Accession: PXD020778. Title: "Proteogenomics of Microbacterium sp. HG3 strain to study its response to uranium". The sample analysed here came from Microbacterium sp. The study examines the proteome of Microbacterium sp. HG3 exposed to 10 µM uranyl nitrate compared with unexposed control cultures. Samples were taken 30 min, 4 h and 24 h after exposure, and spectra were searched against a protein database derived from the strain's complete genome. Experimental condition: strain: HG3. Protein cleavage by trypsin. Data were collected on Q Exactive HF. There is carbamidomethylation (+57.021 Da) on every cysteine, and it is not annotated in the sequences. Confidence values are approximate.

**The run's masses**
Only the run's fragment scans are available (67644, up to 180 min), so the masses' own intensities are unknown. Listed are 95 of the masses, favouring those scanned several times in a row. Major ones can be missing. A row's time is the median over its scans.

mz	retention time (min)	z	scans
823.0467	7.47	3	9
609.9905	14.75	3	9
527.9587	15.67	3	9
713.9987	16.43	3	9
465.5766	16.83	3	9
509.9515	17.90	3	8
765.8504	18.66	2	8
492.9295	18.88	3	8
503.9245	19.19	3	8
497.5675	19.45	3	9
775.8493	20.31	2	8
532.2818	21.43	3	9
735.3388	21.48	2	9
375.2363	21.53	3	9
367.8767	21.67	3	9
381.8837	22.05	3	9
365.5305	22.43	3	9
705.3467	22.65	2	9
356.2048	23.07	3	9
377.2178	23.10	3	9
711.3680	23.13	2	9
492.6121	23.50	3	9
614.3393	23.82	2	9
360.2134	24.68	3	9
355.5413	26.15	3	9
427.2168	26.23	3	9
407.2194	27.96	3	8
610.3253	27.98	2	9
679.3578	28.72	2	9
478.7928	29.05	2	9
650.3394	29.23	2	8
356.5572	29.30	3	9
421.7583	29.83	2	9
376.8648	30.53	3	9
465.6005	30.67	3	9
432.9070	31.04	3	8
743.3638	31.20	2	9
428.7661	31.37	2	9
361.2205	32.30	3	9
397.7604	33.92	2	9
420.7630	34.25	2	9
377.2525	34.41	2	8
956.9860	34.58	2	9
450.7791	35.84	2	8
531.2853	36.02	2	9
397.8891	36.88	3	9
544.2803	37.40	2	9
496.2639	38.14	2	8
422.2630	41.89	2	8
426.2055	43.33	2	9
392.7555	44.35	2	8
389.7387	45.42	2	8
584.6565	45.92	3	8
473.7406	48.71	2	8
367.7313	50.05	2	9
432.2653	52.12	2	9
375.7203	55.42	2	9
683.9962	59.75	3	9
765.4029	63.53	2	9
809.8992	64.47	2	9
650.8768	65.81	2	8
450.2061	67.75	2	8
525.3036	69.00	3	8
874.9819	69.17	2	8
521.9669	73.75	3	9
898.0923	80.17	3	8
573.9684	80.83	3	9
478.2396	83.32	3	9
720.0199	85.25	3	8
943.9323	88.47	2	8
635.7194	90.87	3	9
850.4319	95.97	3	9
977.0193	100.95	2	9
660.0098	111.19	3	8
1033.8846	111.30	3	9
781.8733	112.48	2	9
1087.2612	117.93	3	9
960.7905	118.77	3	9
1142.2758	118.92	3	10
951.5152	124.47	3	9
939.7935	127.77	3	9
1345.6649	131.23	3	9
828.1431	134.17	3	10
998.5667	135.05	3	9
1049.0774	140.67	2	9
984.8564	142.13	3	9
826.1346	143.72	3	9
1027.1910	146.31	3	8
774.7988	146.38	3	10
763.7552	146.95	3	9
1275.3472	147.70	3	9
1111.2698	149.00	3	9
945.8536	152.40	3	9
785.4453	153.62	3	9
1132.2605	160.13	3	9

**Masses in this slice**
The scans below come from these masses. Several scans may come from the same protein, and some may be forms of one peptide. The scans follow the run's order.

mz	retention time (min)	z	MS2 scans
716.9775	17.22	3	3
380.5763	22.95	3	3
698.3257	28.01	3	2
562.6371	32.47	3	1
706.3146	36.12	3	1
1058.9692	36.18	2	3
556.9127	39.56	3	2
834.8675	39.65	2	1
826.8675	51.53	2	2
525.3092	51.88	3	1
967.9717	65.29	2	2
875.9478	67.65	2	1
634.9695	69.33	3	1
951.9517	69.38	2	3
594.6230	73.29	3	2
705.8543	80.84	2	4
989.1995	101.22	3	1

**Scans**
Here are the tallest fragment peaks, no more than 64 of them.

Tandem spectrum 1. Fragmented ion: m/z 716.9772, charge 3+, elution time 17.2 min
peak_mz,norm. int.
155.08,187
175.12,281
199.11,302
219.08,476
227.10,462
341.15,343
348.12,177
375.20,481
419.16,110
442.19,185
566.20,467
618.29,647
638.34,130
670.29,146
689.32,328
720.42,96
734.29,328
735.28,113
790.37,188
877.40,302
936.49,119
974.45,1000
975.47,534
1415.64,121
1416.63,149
Putative IDs:
1. M[Oxidation]AEAM[Oxidation]PAPENTPSTAGADAER: high, 99%
Annotation:
m/z 175.12: y1
m/z 375.20: y3
m/z 618.29: y6
m/z 689.32: y7
m/z 790.37: y8
m/z 877.40: y9
m/z 974.45: y10
m/z 1415.64: y14
m/z 219.08: b2
m/z 348.12: b3
m/z 419.16: b4
m/z 566.20: b5
m/z 734.29: b7
m/z 155.08: b2-CH4SO
m/z 670.29: b7-CH4SO
m/z 199.11: internal-TP
m/z 227.10: internal-PE
m/z 341.15: internal-PEN
m/z 442.19: internal-PENT
m/z 1416.63: y14 iso1

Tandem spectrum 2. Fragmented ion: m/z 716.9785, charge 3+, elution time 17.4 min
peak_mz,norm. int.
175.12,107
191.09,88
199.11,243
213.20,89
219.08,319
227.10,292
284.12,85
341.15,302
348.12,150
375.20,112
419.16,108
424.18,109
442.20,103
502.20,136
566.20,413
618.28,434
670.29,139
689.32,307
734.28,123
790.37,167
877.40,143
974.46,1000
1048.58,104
The same precursor as scan 1 and at about the same time. Shared peaks include that scan's b7, y1, y3, y6, y7, y8, y9 and y10.
Putative IDs:
1. M[Oxidation]AEAM[Oxidation]PAPENTPSTAGADAER: high, 99%
Annotation:
m/z 175.12: y1
m/z 375.20: y3
m/z 618.28: y6
m/z 689.32: y7
m/z 790.37: y8
m/z 877.40: y9
m/z 974.46: y10
m/z 219.08: b2
m/z 348.12: b3
m/z 419.16: b4
m/z 566.20: b5
m/z 734.28: b7
m/z 284.12: b3-CH4SO
m/z 502.20: b5-CH4SO
m/z 670.29: b7-CH4SO
m/z 191.09: a2
m/z 199.11: internal-TP
m/z 227.10: internal-PE
m/z 341.15: internal-PEN
m/z 442.20: internal-PENT

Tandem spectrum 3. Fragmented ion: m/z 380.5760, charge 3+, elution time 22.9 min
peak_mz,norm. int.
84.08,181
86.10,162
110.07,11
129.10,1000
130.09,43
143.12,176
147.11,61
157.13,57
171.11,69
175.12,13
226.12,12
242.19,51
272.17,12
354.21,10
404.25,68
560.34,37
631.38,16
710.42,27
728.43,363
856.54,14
Putative IDs:
1. VALKPAGVGSLK: high, 99%
Annotation:
m/z 147.11: y1
m/z 404.25: y4
m/z 560.34: y6
m/z 631.38: y7
m/z 728.43: y8
m/z 171.11: b2
m/z 129.10: y1-H2O
m/z 130.09: y1-NH3
m/z 242.19: y2-H2O
m/z 710.42: y8-H2O
m/z 143.12: a2
m/z 226.12: internal-PAG
m/z 354.21: internal-KPAG
m/z 84.08: immonium K-NH3
m/z 86.10: immonium L/I

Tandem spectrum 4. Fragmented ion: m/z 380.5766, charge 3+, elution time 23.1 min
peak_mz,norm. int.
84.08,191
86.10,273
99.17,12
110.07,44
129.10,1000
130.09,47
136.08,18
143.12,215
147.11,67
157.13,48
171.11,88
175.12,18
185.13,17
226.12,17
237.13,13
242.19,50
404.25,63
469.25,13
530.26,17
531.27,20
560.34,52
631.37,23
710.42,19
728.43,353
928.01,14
Same precursor as scan 3 and at about the same time. Shared peaks include scan 3's b2, y1, y4, y6, y7 and y8.
Putative IDs:
1. VALKPAGVGSLK: high, 99%
Annotation:
m/z 147.11: y1
m/z 404.25: y4
m/z 560.34: y6
m/z 631.37: y7
m/z 728.43: y8
m/z 171.11: b2
m/z 129.10: y1-H2O
m/z 130.09: y1-NH3
m/z 242.19: y2-H2O
m/z 710.42: y8-H2O
m/z 143.12: a2
m/z 157.13: internal-AL-CO
m/z 185.13: internal-AL
m/z 226.12: internal-PAG
m/z 84.08: immonium K-NH3
m/z 86.10: immonium L/I

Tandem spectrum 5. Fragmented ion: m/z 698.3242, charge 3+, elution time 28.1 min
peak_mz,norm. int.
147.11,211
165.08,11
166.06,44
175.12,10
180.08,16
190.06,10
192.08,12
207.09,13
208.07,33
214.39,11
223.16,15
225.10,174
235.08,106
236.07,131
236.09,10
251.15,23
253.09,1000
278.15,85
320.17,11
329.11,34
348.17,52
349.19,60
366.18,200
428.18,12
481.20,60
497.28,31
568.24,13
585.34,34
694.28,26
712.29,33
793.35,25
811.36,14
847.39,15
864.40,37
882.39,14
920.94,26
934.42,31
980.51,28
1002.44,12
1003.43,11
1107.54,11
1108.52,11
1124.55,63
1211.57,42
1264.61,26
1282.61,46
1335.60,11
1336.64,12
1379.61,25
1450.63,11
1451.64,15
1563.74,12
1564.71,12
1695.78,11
Putative IDs:
1. DHLDSGSVASPYRETEAMK: high, 99%
Annotation:
m/z 147.11: y1
m/z 278.15: y2
m/z 349.19: y3
m/z 1124.55: y9
m/z 1211.57: y10
m/z 1282.61: y11
m/z 864.40: y16(2+)
m/z 920.94: y17(2+)
m/z 253.09: b2
m/z 366.18: b3
m/z 481.20: b4
m/z 568.24: b5
m/z 712.29: b7
m/z 811.36: b8
m/z 882.39: b9
m/z 847.39: y7-NH3
m/z 1264.61: y11-H2O
m/z 235.08: b2-H2O
m/z 348.17: b3-H2O
m/z 694.28: b7-H2O
m/z 793.35: b8-H2O
m/z 225.10: a2
m/z 223.16: internal-HL-CO
m/z 251.15: internal-HL
m/z 320.17: internal-YR
m/z 236.09: b2-H2O iso1

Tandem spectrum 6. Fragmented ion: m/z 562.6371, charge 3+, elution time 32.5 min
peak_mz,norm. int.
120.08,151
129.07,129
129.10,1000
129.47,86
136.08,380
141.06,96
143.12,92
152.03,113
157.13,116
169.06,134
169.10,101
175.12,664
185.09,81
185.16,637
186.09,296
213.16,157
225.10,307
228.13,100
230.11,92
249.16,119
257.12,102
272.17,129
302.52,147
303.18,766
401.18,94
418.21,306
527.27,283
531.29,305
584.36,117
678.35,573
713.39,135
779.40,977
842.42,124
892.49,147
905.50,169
Putative IDs:
1. KGIDKDHLTFLDAGR: high, 99%
Annotation:
m/z 175.12: y1
m/z 303.18: y3
m/z 418.21: y4
m/z 531.29: y5
m/z 678.35: y6
m/z 779.40: y7
m/z 892.49: y8
m/z 401.18: y4-NH3
m/z 169.10: b2-NH3
m/z 129.07: internal-AG
m/z 120.08: immonium F

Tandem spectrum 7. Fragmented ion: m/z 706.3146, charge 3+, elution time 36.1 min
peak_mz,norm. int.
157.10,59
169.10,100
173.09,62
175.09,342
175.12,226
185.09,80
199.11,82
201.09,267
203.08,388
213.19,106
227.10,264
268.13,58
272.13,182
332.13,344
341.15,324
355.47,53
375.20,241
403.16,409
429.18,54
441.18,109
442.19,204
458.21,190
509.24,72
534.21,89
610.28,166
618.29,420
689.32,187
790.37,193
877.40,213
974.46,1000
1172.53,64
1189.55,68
Compared with scan 1, the neutral mass is about 31.99 Da lighter. The peaks in common include that scan's y1, y3, y6, y7, y8, y9 and y10. Moved by the same mass: scan 1's b5 to 534.21.
Putative IDs:
1. MAEAMPAPENTPSTAGADAER: high, 99%
Annotation:
m/z 175.12: y1
m/z 375.20: y3
m/z 618.29: y6
m/z 689.32: y7
m/z 790.37: y8
m/z 877.40: y9
m/z 974.46: y10
m/z 1189.55: y12
m/z 203.08: b2
m/z 332.13: b3
m/z 403.16: b4
m/z 534.21: b5
m/z 1172.53: y12-NH3
m/z 175.09: a2
m/z 157.10: internal-PS-CO
m/z 169.10: internal-PA
m/z 173.09: internal-TA
m/z 185.09: internal-PS
m/z 199.11: internal-TP
m/z 201.09: internal-AE
m/z 227.10: internal-PE
m/z 272.13: internal-AEA
m/z 341.15: internal-PEN
m/z 429.18: internal-EAMP
m/z 442.19: internal-PENT
m/z 509.24: internal-PAPEN
m/z 610.28: internal-PAPENT

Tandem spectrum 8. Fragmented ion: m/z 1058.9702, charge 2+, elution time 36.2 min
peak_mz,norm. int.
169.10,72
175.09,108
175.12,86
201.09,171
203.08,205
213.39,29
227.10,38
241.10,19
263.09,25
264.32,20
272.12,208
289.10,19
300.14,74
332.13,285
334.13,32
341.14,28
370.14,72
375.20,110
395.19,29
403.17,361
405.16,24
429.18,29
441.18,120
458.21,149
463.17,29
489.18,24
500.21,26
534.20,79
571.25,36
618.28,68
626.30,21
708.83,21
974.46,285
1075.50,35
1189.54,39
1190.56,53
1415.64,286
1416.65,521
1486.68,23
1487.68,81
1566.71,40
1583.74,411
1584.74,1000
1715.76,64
The same neutral mass as scan 7, at another charge and at about the same time. Shared peaks include that scan's b3, b4, b5, y1, y3, y6, y10 and y12.
Putative IDs:
1. MAEAMPAPENTPSTAGADAER: high, 99%
Annotation:
m/z 175.12: y1
m/z 375.20: y3
m/z 618.28: y6
m/z 974.46: y10
m/z 1075.50: y11
m/z 1189.54: y12
m/z 1415.64: y14
m/z 1486.68: y15
m/z 1583.74: y16
m/z 203.08: b2
m/z 332.13: b3
m/z 403.17: b4
m/z 534.20: b5
m/z 1566.71: y16-NH3
m/z 175.09: a2
m/z 169.10: internal-PA
m/z 201.09: internal-AE
m/z 227.10: internal-PE
m/z 272.12: internal-AEA
m/z 300.14: internal-AMP
m/z 341.14: internal-PEN
m/z 395.19: internal-PAPE
m/z 429.18: internal-EAMP

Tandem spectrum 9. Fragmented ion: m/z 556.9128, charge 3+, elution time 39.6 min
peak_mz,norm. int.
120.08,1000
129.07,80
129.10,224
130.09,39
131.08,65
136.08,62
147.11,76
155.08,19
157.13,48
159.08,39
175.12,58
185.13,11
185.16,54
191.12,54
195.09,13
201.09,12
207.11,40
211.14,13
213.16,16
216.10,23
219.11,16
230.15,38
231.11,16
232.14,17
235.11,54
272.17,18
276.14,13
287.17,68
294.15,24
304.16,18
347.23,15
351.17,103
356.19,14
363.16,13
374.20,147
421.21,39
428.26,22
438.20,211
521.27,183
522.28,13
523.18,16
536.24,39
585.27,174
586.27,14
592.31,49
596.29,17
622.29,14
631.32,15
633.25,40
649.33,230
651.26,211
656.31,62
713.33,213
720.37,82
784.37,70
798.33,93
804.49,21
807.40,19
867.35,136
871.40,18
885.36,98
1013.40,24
Putative IDs:
1. KYEDDFSAGAFSGM[Oxidation]K: high, 99%
Annotation:
m/z 147.11: y1
m/z 294.15: y2
m/z 351.17: y3
m/z 438.20: y4
m/z 585.27: y5
m/z 656.31: y6
m/z 713.33: y7
m/z 784.37: y8
m/z 871.40: y9
m/z 421.21: b3
m/z 536.24: b4
m/z 651.26: b5
m/z 798.33: b6
m/z 885.36: b7
m/z 129.10: y1-H2O
m/z 130.09: y1-NH3
m/z 230.15: y2-CH4SO
m/z 276.14: y2-H2O
m/z 287.17: y3-CH4SO
m/z 374.20: y4-CH4SO
m/z 521.27: y5-CH4SO
m/z 592.31: y6-CH4SO
m/z 649.33: y7-CH4SO
m/z 720.37: y8-CH4SO
m/z 807.40: y9-CH4SO
m/z 633.25: b5-H2O
m/z 867.35: b7-H2O
m/z 129.07: internal-AG
m/z 131.08: internal-SA-CO
m/z 159.08: internal-SA
m/z 191.12: internal-AF-CO
m/z 207.11: internal-FS-CO
m/z 216.10: internal-SAG
m/z 219.11: internal-AF
m/z 235.11: internal-FS
m/z 363.16: internal-FSAG
m/z 120.08: immonium F
m/z 136.08: immonium Y

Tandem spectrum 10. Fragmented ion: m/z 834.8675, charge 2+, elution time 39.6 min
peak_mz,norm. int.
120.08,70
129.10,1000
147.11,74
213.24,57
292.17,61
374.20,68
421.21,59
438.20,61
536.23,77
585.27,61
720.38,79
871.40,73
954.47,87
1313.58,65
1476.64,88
The same neutral mass as scan 9, in a different charge state and at about the same time. Shared peaks include scan 9's b3, b4, y1, y4, y5 and y9.
Putative IDs:
1. KYEDDFSAGAFSGM[Oxidation]K: high, 99%
Annotation:
m/z 147.11: y1
m/z 438.20: y4
m/z 585.27: y5
m/z 871.40: y9
m/z 292.17: b2
m/z 421.21: b3
m/z 536.23: b4
m/z 129.10: y1-H2O
m/z 374.20: y4-CH4SO
m/z 954.47: y10-CH4SO
m/z 1476.64: y14-CH4SO
m/z 120.08: immonium F

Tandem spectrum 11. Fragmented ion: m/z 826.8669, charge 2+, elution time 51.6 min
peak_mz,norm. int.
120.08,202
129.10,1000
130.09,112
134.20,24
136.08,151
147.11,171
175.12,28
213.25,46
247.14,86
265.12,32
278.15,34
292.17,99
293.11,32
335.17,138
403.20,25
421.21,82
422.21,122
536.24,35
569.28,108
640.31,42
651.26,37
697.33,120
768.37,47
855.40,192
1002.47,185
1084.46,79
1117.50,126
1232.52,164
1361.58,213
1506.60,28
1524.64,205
Against scan 9, this peptide measures about 16.00 Da lighter. The peaks in common include that scan's b3, b4, b5 and y1. Shifted by that mass: that scan's y2 to 278.15, y3 to 335.17, y4 to 422.21, y5 to 569.28, y6 to 640.31.
Putative IDs:
1. KYEDDFSAGAFSGMK: high, 99%
Annotation:
m/z 147.11: y1
m/z 278.15: y2
m/z 335.17: y3
m/z 422.21: y4
m/z 569.28: y5
m/z 640.31: y6
m/z 697.33: y7
m/z 768.37: y8
m/z 855.40: y9
m/z 1002.47: y10
m/z 1117.50: y11
m/z 1232.52: y12
m/z 1361.58: y13
m/z 1524.64: y14
m/z 292.17: b2
m/z 421.21: b3
m/z 536.24: b4
m/z 651.26: b5
m/z 1084.46: b10
m/z 1506.60: b14
m/z 129.10: y1-H2O
m/z 130.09: y1-NH3
m/z 403.20: b3-H2O
m/z 265.12: internal-YE-CO
m/z 293.11: internal-YE
m/z 120.08: immonium F
m/z 136.08: immonium Y

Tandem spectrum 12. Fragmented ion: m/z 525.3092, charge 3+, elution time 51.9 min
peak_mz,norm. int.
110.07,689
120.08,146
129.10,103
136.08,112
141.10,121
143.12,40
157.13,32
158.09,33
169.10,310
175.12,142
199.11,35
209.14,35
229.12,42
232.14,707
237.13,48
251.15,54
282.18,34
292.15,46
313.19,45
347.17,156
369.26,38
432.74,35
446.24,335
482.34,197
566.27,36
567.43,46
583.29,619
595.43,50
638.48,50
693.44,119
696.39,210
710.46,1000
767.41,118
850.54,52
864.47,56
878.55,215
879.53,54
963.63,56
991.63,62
Putative IDs:
1. RLVLIDPAIHVDGR: high, 99%
Source protein: AB hydrolase-1 domain-containing protein (MLI01_06270, A0A4Y4B4W1, Microbacterium maritypicum)
Annotation:
m/z 175.12: y1
m/z 232.14: y2
m/z 347.17: y3
m/z 446.24: y4
m/z 583.29: y5
m/z 292.15: y5(2+)
m/z 696.39: y6
m/z 767.41: y7
m/z 864.47: y8
m/z 432.74: y8(2+)
m/z 369.26: b3
m/z 482.34: b4
m/z 595.43: b5
m/z 710.46: b6
m/z 878.55: b8
m/z 991.63: b9
m/z 158.09: y1-NH3
m/z 566.27: y5-NH3
m/z 693.44: b6-NH3
m/z 567.43: a5
m/z 963.63: a9
m/z 141.10: internal-PA-CO
m/z 169.10: internal-PA
m/z 209.14: internal-HV-CO
m/z 229.12: internal-ID
m/z 237.13: internal-HV
m/z 251.15: internal-IH
m/z 282.18: internal-PAI
m/z 110.07: immonium H

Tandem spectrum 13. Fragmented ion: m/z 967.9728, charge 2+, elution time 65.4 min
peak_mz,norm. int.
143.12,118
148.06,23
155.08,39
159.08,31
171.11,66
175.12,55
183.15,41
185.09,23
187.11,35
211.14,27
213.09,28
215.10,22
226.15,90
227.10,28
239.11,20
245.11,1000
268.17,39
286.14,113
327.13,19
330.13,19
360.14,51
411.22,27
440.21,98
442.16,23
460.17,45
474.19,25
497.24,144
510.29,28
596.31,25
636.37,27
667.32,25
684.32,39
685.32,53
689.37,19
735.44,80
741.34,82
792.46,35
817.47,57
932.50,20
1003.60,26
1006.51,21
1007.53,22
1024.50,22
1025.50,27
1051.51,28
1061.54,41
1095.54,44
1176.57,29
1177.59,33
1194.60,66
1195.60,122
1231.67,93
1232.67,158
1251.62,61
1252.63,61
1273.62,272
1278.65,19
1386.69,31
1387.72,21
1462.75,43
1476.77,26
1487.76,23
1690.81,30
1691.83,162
Putative IDs:
1. TGADDPKPLEAVGPLGGDPE: high, 99%
Annotation:
m/z 148.06: y1
m/z 245.11: y2
m/z 360.14: y3
m/z 474.19: y5
m/z 684.32: y7
m/z 741.34: y8
m/z 159.08: b2
m/z 460.17: b5
m/z 685.32: b7
m/z 1024.50: b10
m/z 1095.54: b11
m/z 1194.60: b12
m/z 1251.62: b13
m/z 1690.81: b18
m/z 227.10: y2-H2O
m/z 327.13: b4-H2O
m/z 442.16: b5-H2O
m/z 1177.59: b12-NH3
m/z 155.08: internal-GP
m/z 183.15: internal-PL-CO
m/z 185.09: internal-DP-CO
m/z 211.14: internal-PL
m/z 213.09: internal-DP
m/z 226.15: internal-PK
m/z 268.17: internal-GPL
m/z 411.22: internal-PLEA
m/z 440.21: internal-PLGGD
m/z 510.29: internal-PLEAV
m/z 636.37: internal-PKPLEA
m/z 1025.50: b10 iso1
m/z 1252.63: b13 iso1
Likely co-fragmented peptide: GIDVDDVTHVINHTIPDEDKTYLHR, 3+, precursor 968.15. Ions: b2 171.11, y1 175.12, b3 286.14, y5 689.37, y6 817.47, y7 932.50, b10 1051.51, y8 1061.54, y9 1176.57, y10 1273.62, y12 1487.76

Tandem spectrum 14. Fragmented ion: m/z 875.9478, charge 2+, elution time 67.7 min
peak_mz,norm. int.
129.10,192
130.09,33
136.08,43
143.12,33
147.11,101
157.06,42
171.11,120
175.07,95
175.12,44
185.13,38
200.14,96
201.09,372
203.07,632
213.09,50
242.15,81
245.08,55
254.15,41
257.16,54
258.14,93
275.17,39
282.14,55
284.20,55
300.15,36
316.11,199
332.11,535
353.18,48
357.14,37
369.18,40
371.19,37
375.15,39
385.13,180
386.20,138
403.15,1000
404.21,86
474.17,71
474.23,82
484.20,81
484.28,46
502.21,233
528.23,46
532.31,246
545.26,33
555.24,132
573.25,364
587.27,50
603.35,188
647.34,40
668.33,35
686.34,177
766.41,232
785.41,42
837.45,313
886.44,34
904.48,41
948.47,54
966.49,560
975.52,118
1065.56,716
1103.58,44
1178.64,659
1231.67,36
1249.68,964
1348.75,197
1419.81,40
Putative IDs:
1. SDEAVALVEAYAKEQK: high, 99%
Annotation:
m/z 147.11: y1
m/z 275.17: y2
m/z 404.21: y3
m/z 532.31: y4
m/z 603.35: y5
m/z 766.41: y6
m/z 837.45: y7
m/z 966.49: y8
m/z 1065.56: y9
m/z 1178.64: y10
m/z 1249.68: y11
m/z 1348.75: y12
m/z 203.07: b2
m/z 332.11: b3
m/z 403.15: b4
m/z 502.21: b5
m/z 573.25: b6
m/z 686.34: b7
m/z 785.41: b8
m/z 129.10: y1-H2O
m/z 130.09: y1-NH3
m/z 257.16: y2-H2O
m/z 258.14: y2-NH3
m/z 386.20: y3-H2O
m/z 948.47: y8-H2O
m/z 1231.67: y11-H2O
m/z 385.13: b4-H2O
m/z 484.20: b5-H2O
m/z 555.24: b6-H2O
m/z 668.33: b7-H2O
m/z 175.07: a2
m/z 375.15: a4
m/z 545.26: a6
m/z 143.12: internal-AV-CO
m/z 171.11: internal-AV
m/z 185.13: internal-AL
m/z 200.14: internal-AK
m/z 201.09: internal-EA
m/z 242.15: internal-AVA
m/z 245.08: internal-DE
m/z 282.14: internal-EAV-H2O
m/z 284.20: internal-VAL
m/z 300.15: internal-EAV
m/z 316.11: internal-DEA
m/z 371.19: internal-EAVA
m/z 136.08: immonium Y

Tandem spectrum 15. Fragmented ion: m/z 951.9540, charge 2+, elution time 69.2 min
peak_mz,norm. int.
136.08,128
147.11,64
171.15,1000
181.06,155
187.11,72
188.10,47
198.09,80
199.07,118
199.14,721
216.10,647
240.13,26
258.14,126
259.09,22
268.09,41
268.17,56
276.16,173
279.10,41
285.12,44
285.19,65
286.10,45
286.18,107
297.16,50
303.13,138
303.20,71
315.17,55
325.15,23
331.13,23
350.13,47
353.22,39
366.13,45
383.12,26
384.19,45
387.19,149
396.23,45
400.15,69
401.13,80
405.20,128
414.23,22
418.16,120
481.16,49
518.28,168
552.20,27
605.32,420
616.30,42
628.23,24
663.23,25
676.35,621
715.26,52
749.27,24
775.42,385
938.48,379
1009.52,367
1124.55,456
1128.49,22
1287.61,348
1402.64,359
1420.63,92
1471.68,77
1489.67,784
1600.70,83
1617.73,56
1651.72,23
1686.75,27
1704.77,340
Putative IDs:
1. VVSQSDYDAYVASLEEK: high, 99%
Annotation:
m/z 147.11: y1
m/z 276.16: y2
m/z 405.20: y3
m/z 518.28: y4
m/z 605.32: y5
m/z 676.35: y6
m/z 775.42: y7
m/z 938.48: y8
m/z 1009.52: y9
m/z 1124.55: y10
m/z 1287.61: y11
m/z 1402.64: y12
m/z 1489.67: y13
m/z 1617.73: y14
m/z 1704.77: y15
m/z 199.14: b2
m/z 286.18: b3
m/z 414.23: b4
m/z 616.30: b6
m/z 1128.49: b10
m/z 258.14: y2-H2O
m/z 387.19: y3-H2O
m/z 1600.70: y14-NH3
m/z 1686.75: y15-H2O
m/z 268.17: b3-H2O
m/z 396.23: b4-H2O
m/z 171.15: a2
m/z 187.11: internal-VS
m/z 188.10: internal-SQ-CO
m/z 198.09: internal-SQ-H2O
m/z 216.10: internal-SQ
m/z 259.09: internal-EE
m/z 279.10: internal-DY
m/z 285.12: internal-SQS-H2O
m/z 297.16: internal-VSQ-H2O
m/z 303.13: internal-SQS
m/z 315.17: internal-VSQ
m/z 331.13: internal-QSD
m/z 350.13: internal-YDA
m/z 366.13: internal-SDY
m/z 418.16: internal-SQSD
m/z 481.16: internal-SDYD
m/z 136.08: immonium Y

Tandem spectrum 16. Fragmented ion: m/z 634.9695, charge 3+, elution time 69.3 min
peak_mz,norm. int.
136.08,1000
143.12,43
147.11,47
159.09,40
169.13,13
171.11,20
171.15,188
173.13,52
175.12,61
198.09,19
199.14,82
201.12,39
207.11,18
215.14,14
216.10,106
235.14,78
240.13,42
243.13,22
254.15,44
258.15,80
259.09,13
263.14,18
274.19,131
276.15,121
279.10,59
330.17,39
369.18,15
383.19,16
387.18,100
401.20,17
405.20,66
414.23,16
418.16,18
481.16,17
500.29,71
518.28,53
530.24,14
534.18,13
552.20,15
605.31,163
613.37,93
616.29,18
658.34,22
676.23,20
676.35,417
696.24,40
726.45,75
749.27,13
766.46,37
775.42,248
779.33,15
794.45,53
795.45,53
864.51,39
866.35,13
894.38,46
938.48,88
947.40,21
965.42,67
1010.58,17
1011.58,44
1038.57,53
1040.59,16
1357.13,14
Same neutral mass as scan 15, in a different charge state and at about the same time. Recurring here: that scan's y1, y2, y3, y4, y5, y6, y7 and y8.
Putative IDs:
1. VVSQSDYDAYVASLEEK: high, 99%
Annotation:
m/z 147.11: y1
m/z 276.15: y2
m/z 405.20: y3
m/z 518.28: y4
m/z 605.31: y5
m/z 676.35: y6
m/z 775.42: y7
m/z 938.48: y8
m/z 199.14: b2
m/z 414.23: b4
m/z 616.29: b6
m/z 894.38: b8
m/z 965.42: b9
m/z 258.15: y2-H2O
m/z 387.18: y3-H2O
m/z 658.34: y6-H2O
m/z 330.17: y6-NH3(2+)
m/z 947.40: b9-H2O
m/z 171.15: a2
m/z 143.12: internal-VA-CO
m/z 171.11: internal-VA
m/z 173.13: internal-SL-CO
m/z 198.09: internal-SQ-H2O
m/z 201.12: internal-SL
m/z 215.14: internal-LE-CO
m/z 216.10: internal-SQ
m/z 235.14: internal-YV-CO
m/z 243.13: internal-LE
m/z 259.09: internal-EE
m/z 263.14: internal-YV
m/z 279.10: internal-DY
m/z 401.20: internal-ASLE
m/z 418.16: internal-SQSD
m/z 481.16: internal-SDYD
m/z 136.08: immonium Y

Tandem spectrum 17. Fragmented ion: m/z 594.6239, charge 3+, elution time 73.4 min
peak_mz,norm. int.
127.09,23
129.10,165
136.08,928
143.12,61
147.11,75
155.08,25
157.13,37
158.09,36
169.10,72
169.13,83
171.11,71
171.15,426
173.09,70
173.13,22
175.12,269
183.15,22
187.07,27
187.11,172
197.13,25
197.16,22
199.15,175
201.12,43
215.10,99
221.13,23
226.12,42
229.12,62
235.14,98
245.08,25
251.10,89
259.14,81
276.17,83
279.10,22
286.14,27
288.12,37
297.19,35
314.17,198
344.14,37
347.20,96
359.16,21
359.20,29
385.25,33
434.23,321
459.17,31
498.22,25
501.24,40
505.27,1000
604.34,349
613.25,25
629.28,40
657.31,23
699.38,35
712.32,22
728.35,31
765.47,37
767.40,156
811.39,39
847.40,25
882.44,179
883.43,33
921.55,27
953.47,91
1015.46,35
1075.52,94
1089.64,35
Putative IDs:
1. VVDVEDATADYVASATR: high, 99%
Annotation:
m/z 175.12: y1
m/z 276.17: y2
m/z 347.20: y3
m/z 434.23: y4
m/z 505.27: y5
m/z 604.34: y6
m/z 767.40: y7
m/z 882.44: y8
m/z 953.47: y9
m/z 199.15: b2
m/z 314.17: b3
m/z 657.31: b6
m/z 728.35: b7
m/z 1015.46: b10
m/z 158.09: y1-NH3
m/z 259.14: y2-NH3
m/z 811.39: b8-H2O
m/z 171.15: a2
m/z 143.12: internal-VA-CO
m/z 155.08: internal-AT-H2O
m/z 171.11: internal-VA
m/z 173.09: internal-AT
m/z 187.07: internal-DA
m/z 187.11: internal-VD-CO
m/z 201.12: internal-VE-CO
m/z 215.10: internal-VD
m/z 229.12: internal-VE
m/z 245.08: internal-ED
m/z 251.10: internal-DY-CO
m/z 279.10: internal-DY
m/z 288.12: internal-DAT
m/z 344.14: internal-DVE
m/z 359.16: internal-DATA
m/z 459.17: internal-DVED
m/z 136.08: immonium Y

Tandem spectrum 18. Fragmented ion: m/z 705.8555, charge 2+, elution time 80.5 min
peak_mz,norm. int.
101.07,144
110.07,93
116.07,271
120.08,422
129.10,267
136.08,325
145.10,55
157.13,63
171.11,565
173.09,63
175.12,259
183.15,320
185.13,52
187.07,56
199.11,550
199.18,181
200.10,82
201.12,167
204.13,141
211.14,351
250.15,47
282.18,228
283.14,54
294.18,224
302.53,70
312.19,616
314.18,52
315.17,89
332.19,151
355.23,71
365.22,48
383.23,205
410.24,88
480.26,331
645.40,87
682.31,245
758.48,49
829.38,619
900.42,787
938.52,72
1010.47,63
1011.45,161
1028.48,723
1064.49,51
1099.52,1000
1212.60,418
Putative IDs:
1. TPLAQAFSDFASR: high, 99%
Annotation:
m/z 175.12: y1
m/z 480.26: y4
m/z 682.31: y6
m/z 829.38: y7
m/z 900.42: y8
m/z 1028.48: y9
m/z 1099.52: y10
m/z 1212.60: y11
m/z 199.11: b2
m/z 312.19: b3
m/z 383.23: b4
m/z 1010.47: y9-H2O
m/z 1011.45: y9-NH3
m/z 294.18: b3-H2O
m/z 365.22: b4-H2O
m/z 171.11: a2
m/z 355.23: a4
m/z 157.13: internal-LA-CO
m/z 183.15: internal-PL-CO
m/z 185.13: internal-LA
m/z 200.10: internal-AQ
m/z 211.14: internal-PL
m/z 282.18: internal-PLA
m/z 410.24: internal-PLAQ
m/z 101.07: immonium Q
m/z 120.08: immonium F

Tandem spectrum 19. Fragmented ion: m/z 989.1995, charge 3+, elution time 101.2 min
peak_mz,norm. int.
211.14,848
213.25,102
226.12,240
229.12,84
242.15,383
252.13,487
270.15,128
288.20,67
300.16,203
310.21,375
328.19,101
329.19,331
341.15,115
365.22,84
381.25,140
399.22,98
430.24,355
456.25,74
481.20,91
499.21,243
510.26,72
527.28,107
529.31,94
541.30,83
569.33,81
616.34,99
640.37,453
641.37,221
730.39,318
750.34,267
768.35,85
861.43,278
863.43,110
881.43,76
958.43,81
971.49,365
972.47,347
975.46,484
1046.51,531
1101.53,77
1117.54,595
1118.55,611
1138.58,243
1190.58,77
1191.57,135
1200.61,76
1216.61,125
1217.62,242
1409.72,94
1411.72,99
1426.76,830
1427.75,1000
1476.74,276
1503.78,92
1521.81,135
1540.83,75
Putative IDs: not identified

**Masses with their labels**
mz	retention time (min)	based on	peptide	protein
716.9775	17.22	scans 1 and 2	M[Oxidation]AEAM[Oxidation]PAPENTPSTAGADAER	-
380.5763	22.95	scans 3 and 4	VALKPAGVGSLK	-
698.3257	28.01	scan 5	DHLDSGSVASPYRETEAMK	-
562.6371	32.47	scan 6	KGIDKDHLTFLDAGR	-
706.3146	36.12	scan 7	MAEAMPAPENTPSTAGADAER	-
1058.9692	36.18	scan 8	MAEAMPAPENTPSTAGADAER	-
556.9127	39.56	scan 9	KYEDDFSAGAFSGM[Oxidation]K	-
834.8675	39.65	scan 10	KYEDDFSAGAFSGM[Oxidation]K	-
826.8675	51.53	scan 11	KYEDDFSAGAFSGMK	-
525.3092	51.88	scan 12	RLVLIDPAIHVDGR	AB hydrolase-1 domain-containing protein (A0A4Y4B4W1)
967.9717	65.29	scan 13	TGADDPKPLEAVGPLGGDPE	-
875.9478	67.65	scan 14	SDEAVALVEAYAKEQK	-
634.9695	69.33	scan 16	VVSQSDYDAYVASLEEK	-
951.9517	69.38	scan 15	VVSQSDYDAYVASLEEK	-
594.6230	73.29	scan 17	VVDVEDATADYVASATR	-
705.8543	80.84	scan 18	TPLAQAFSDFASR	-
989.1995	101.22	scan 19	unknown	-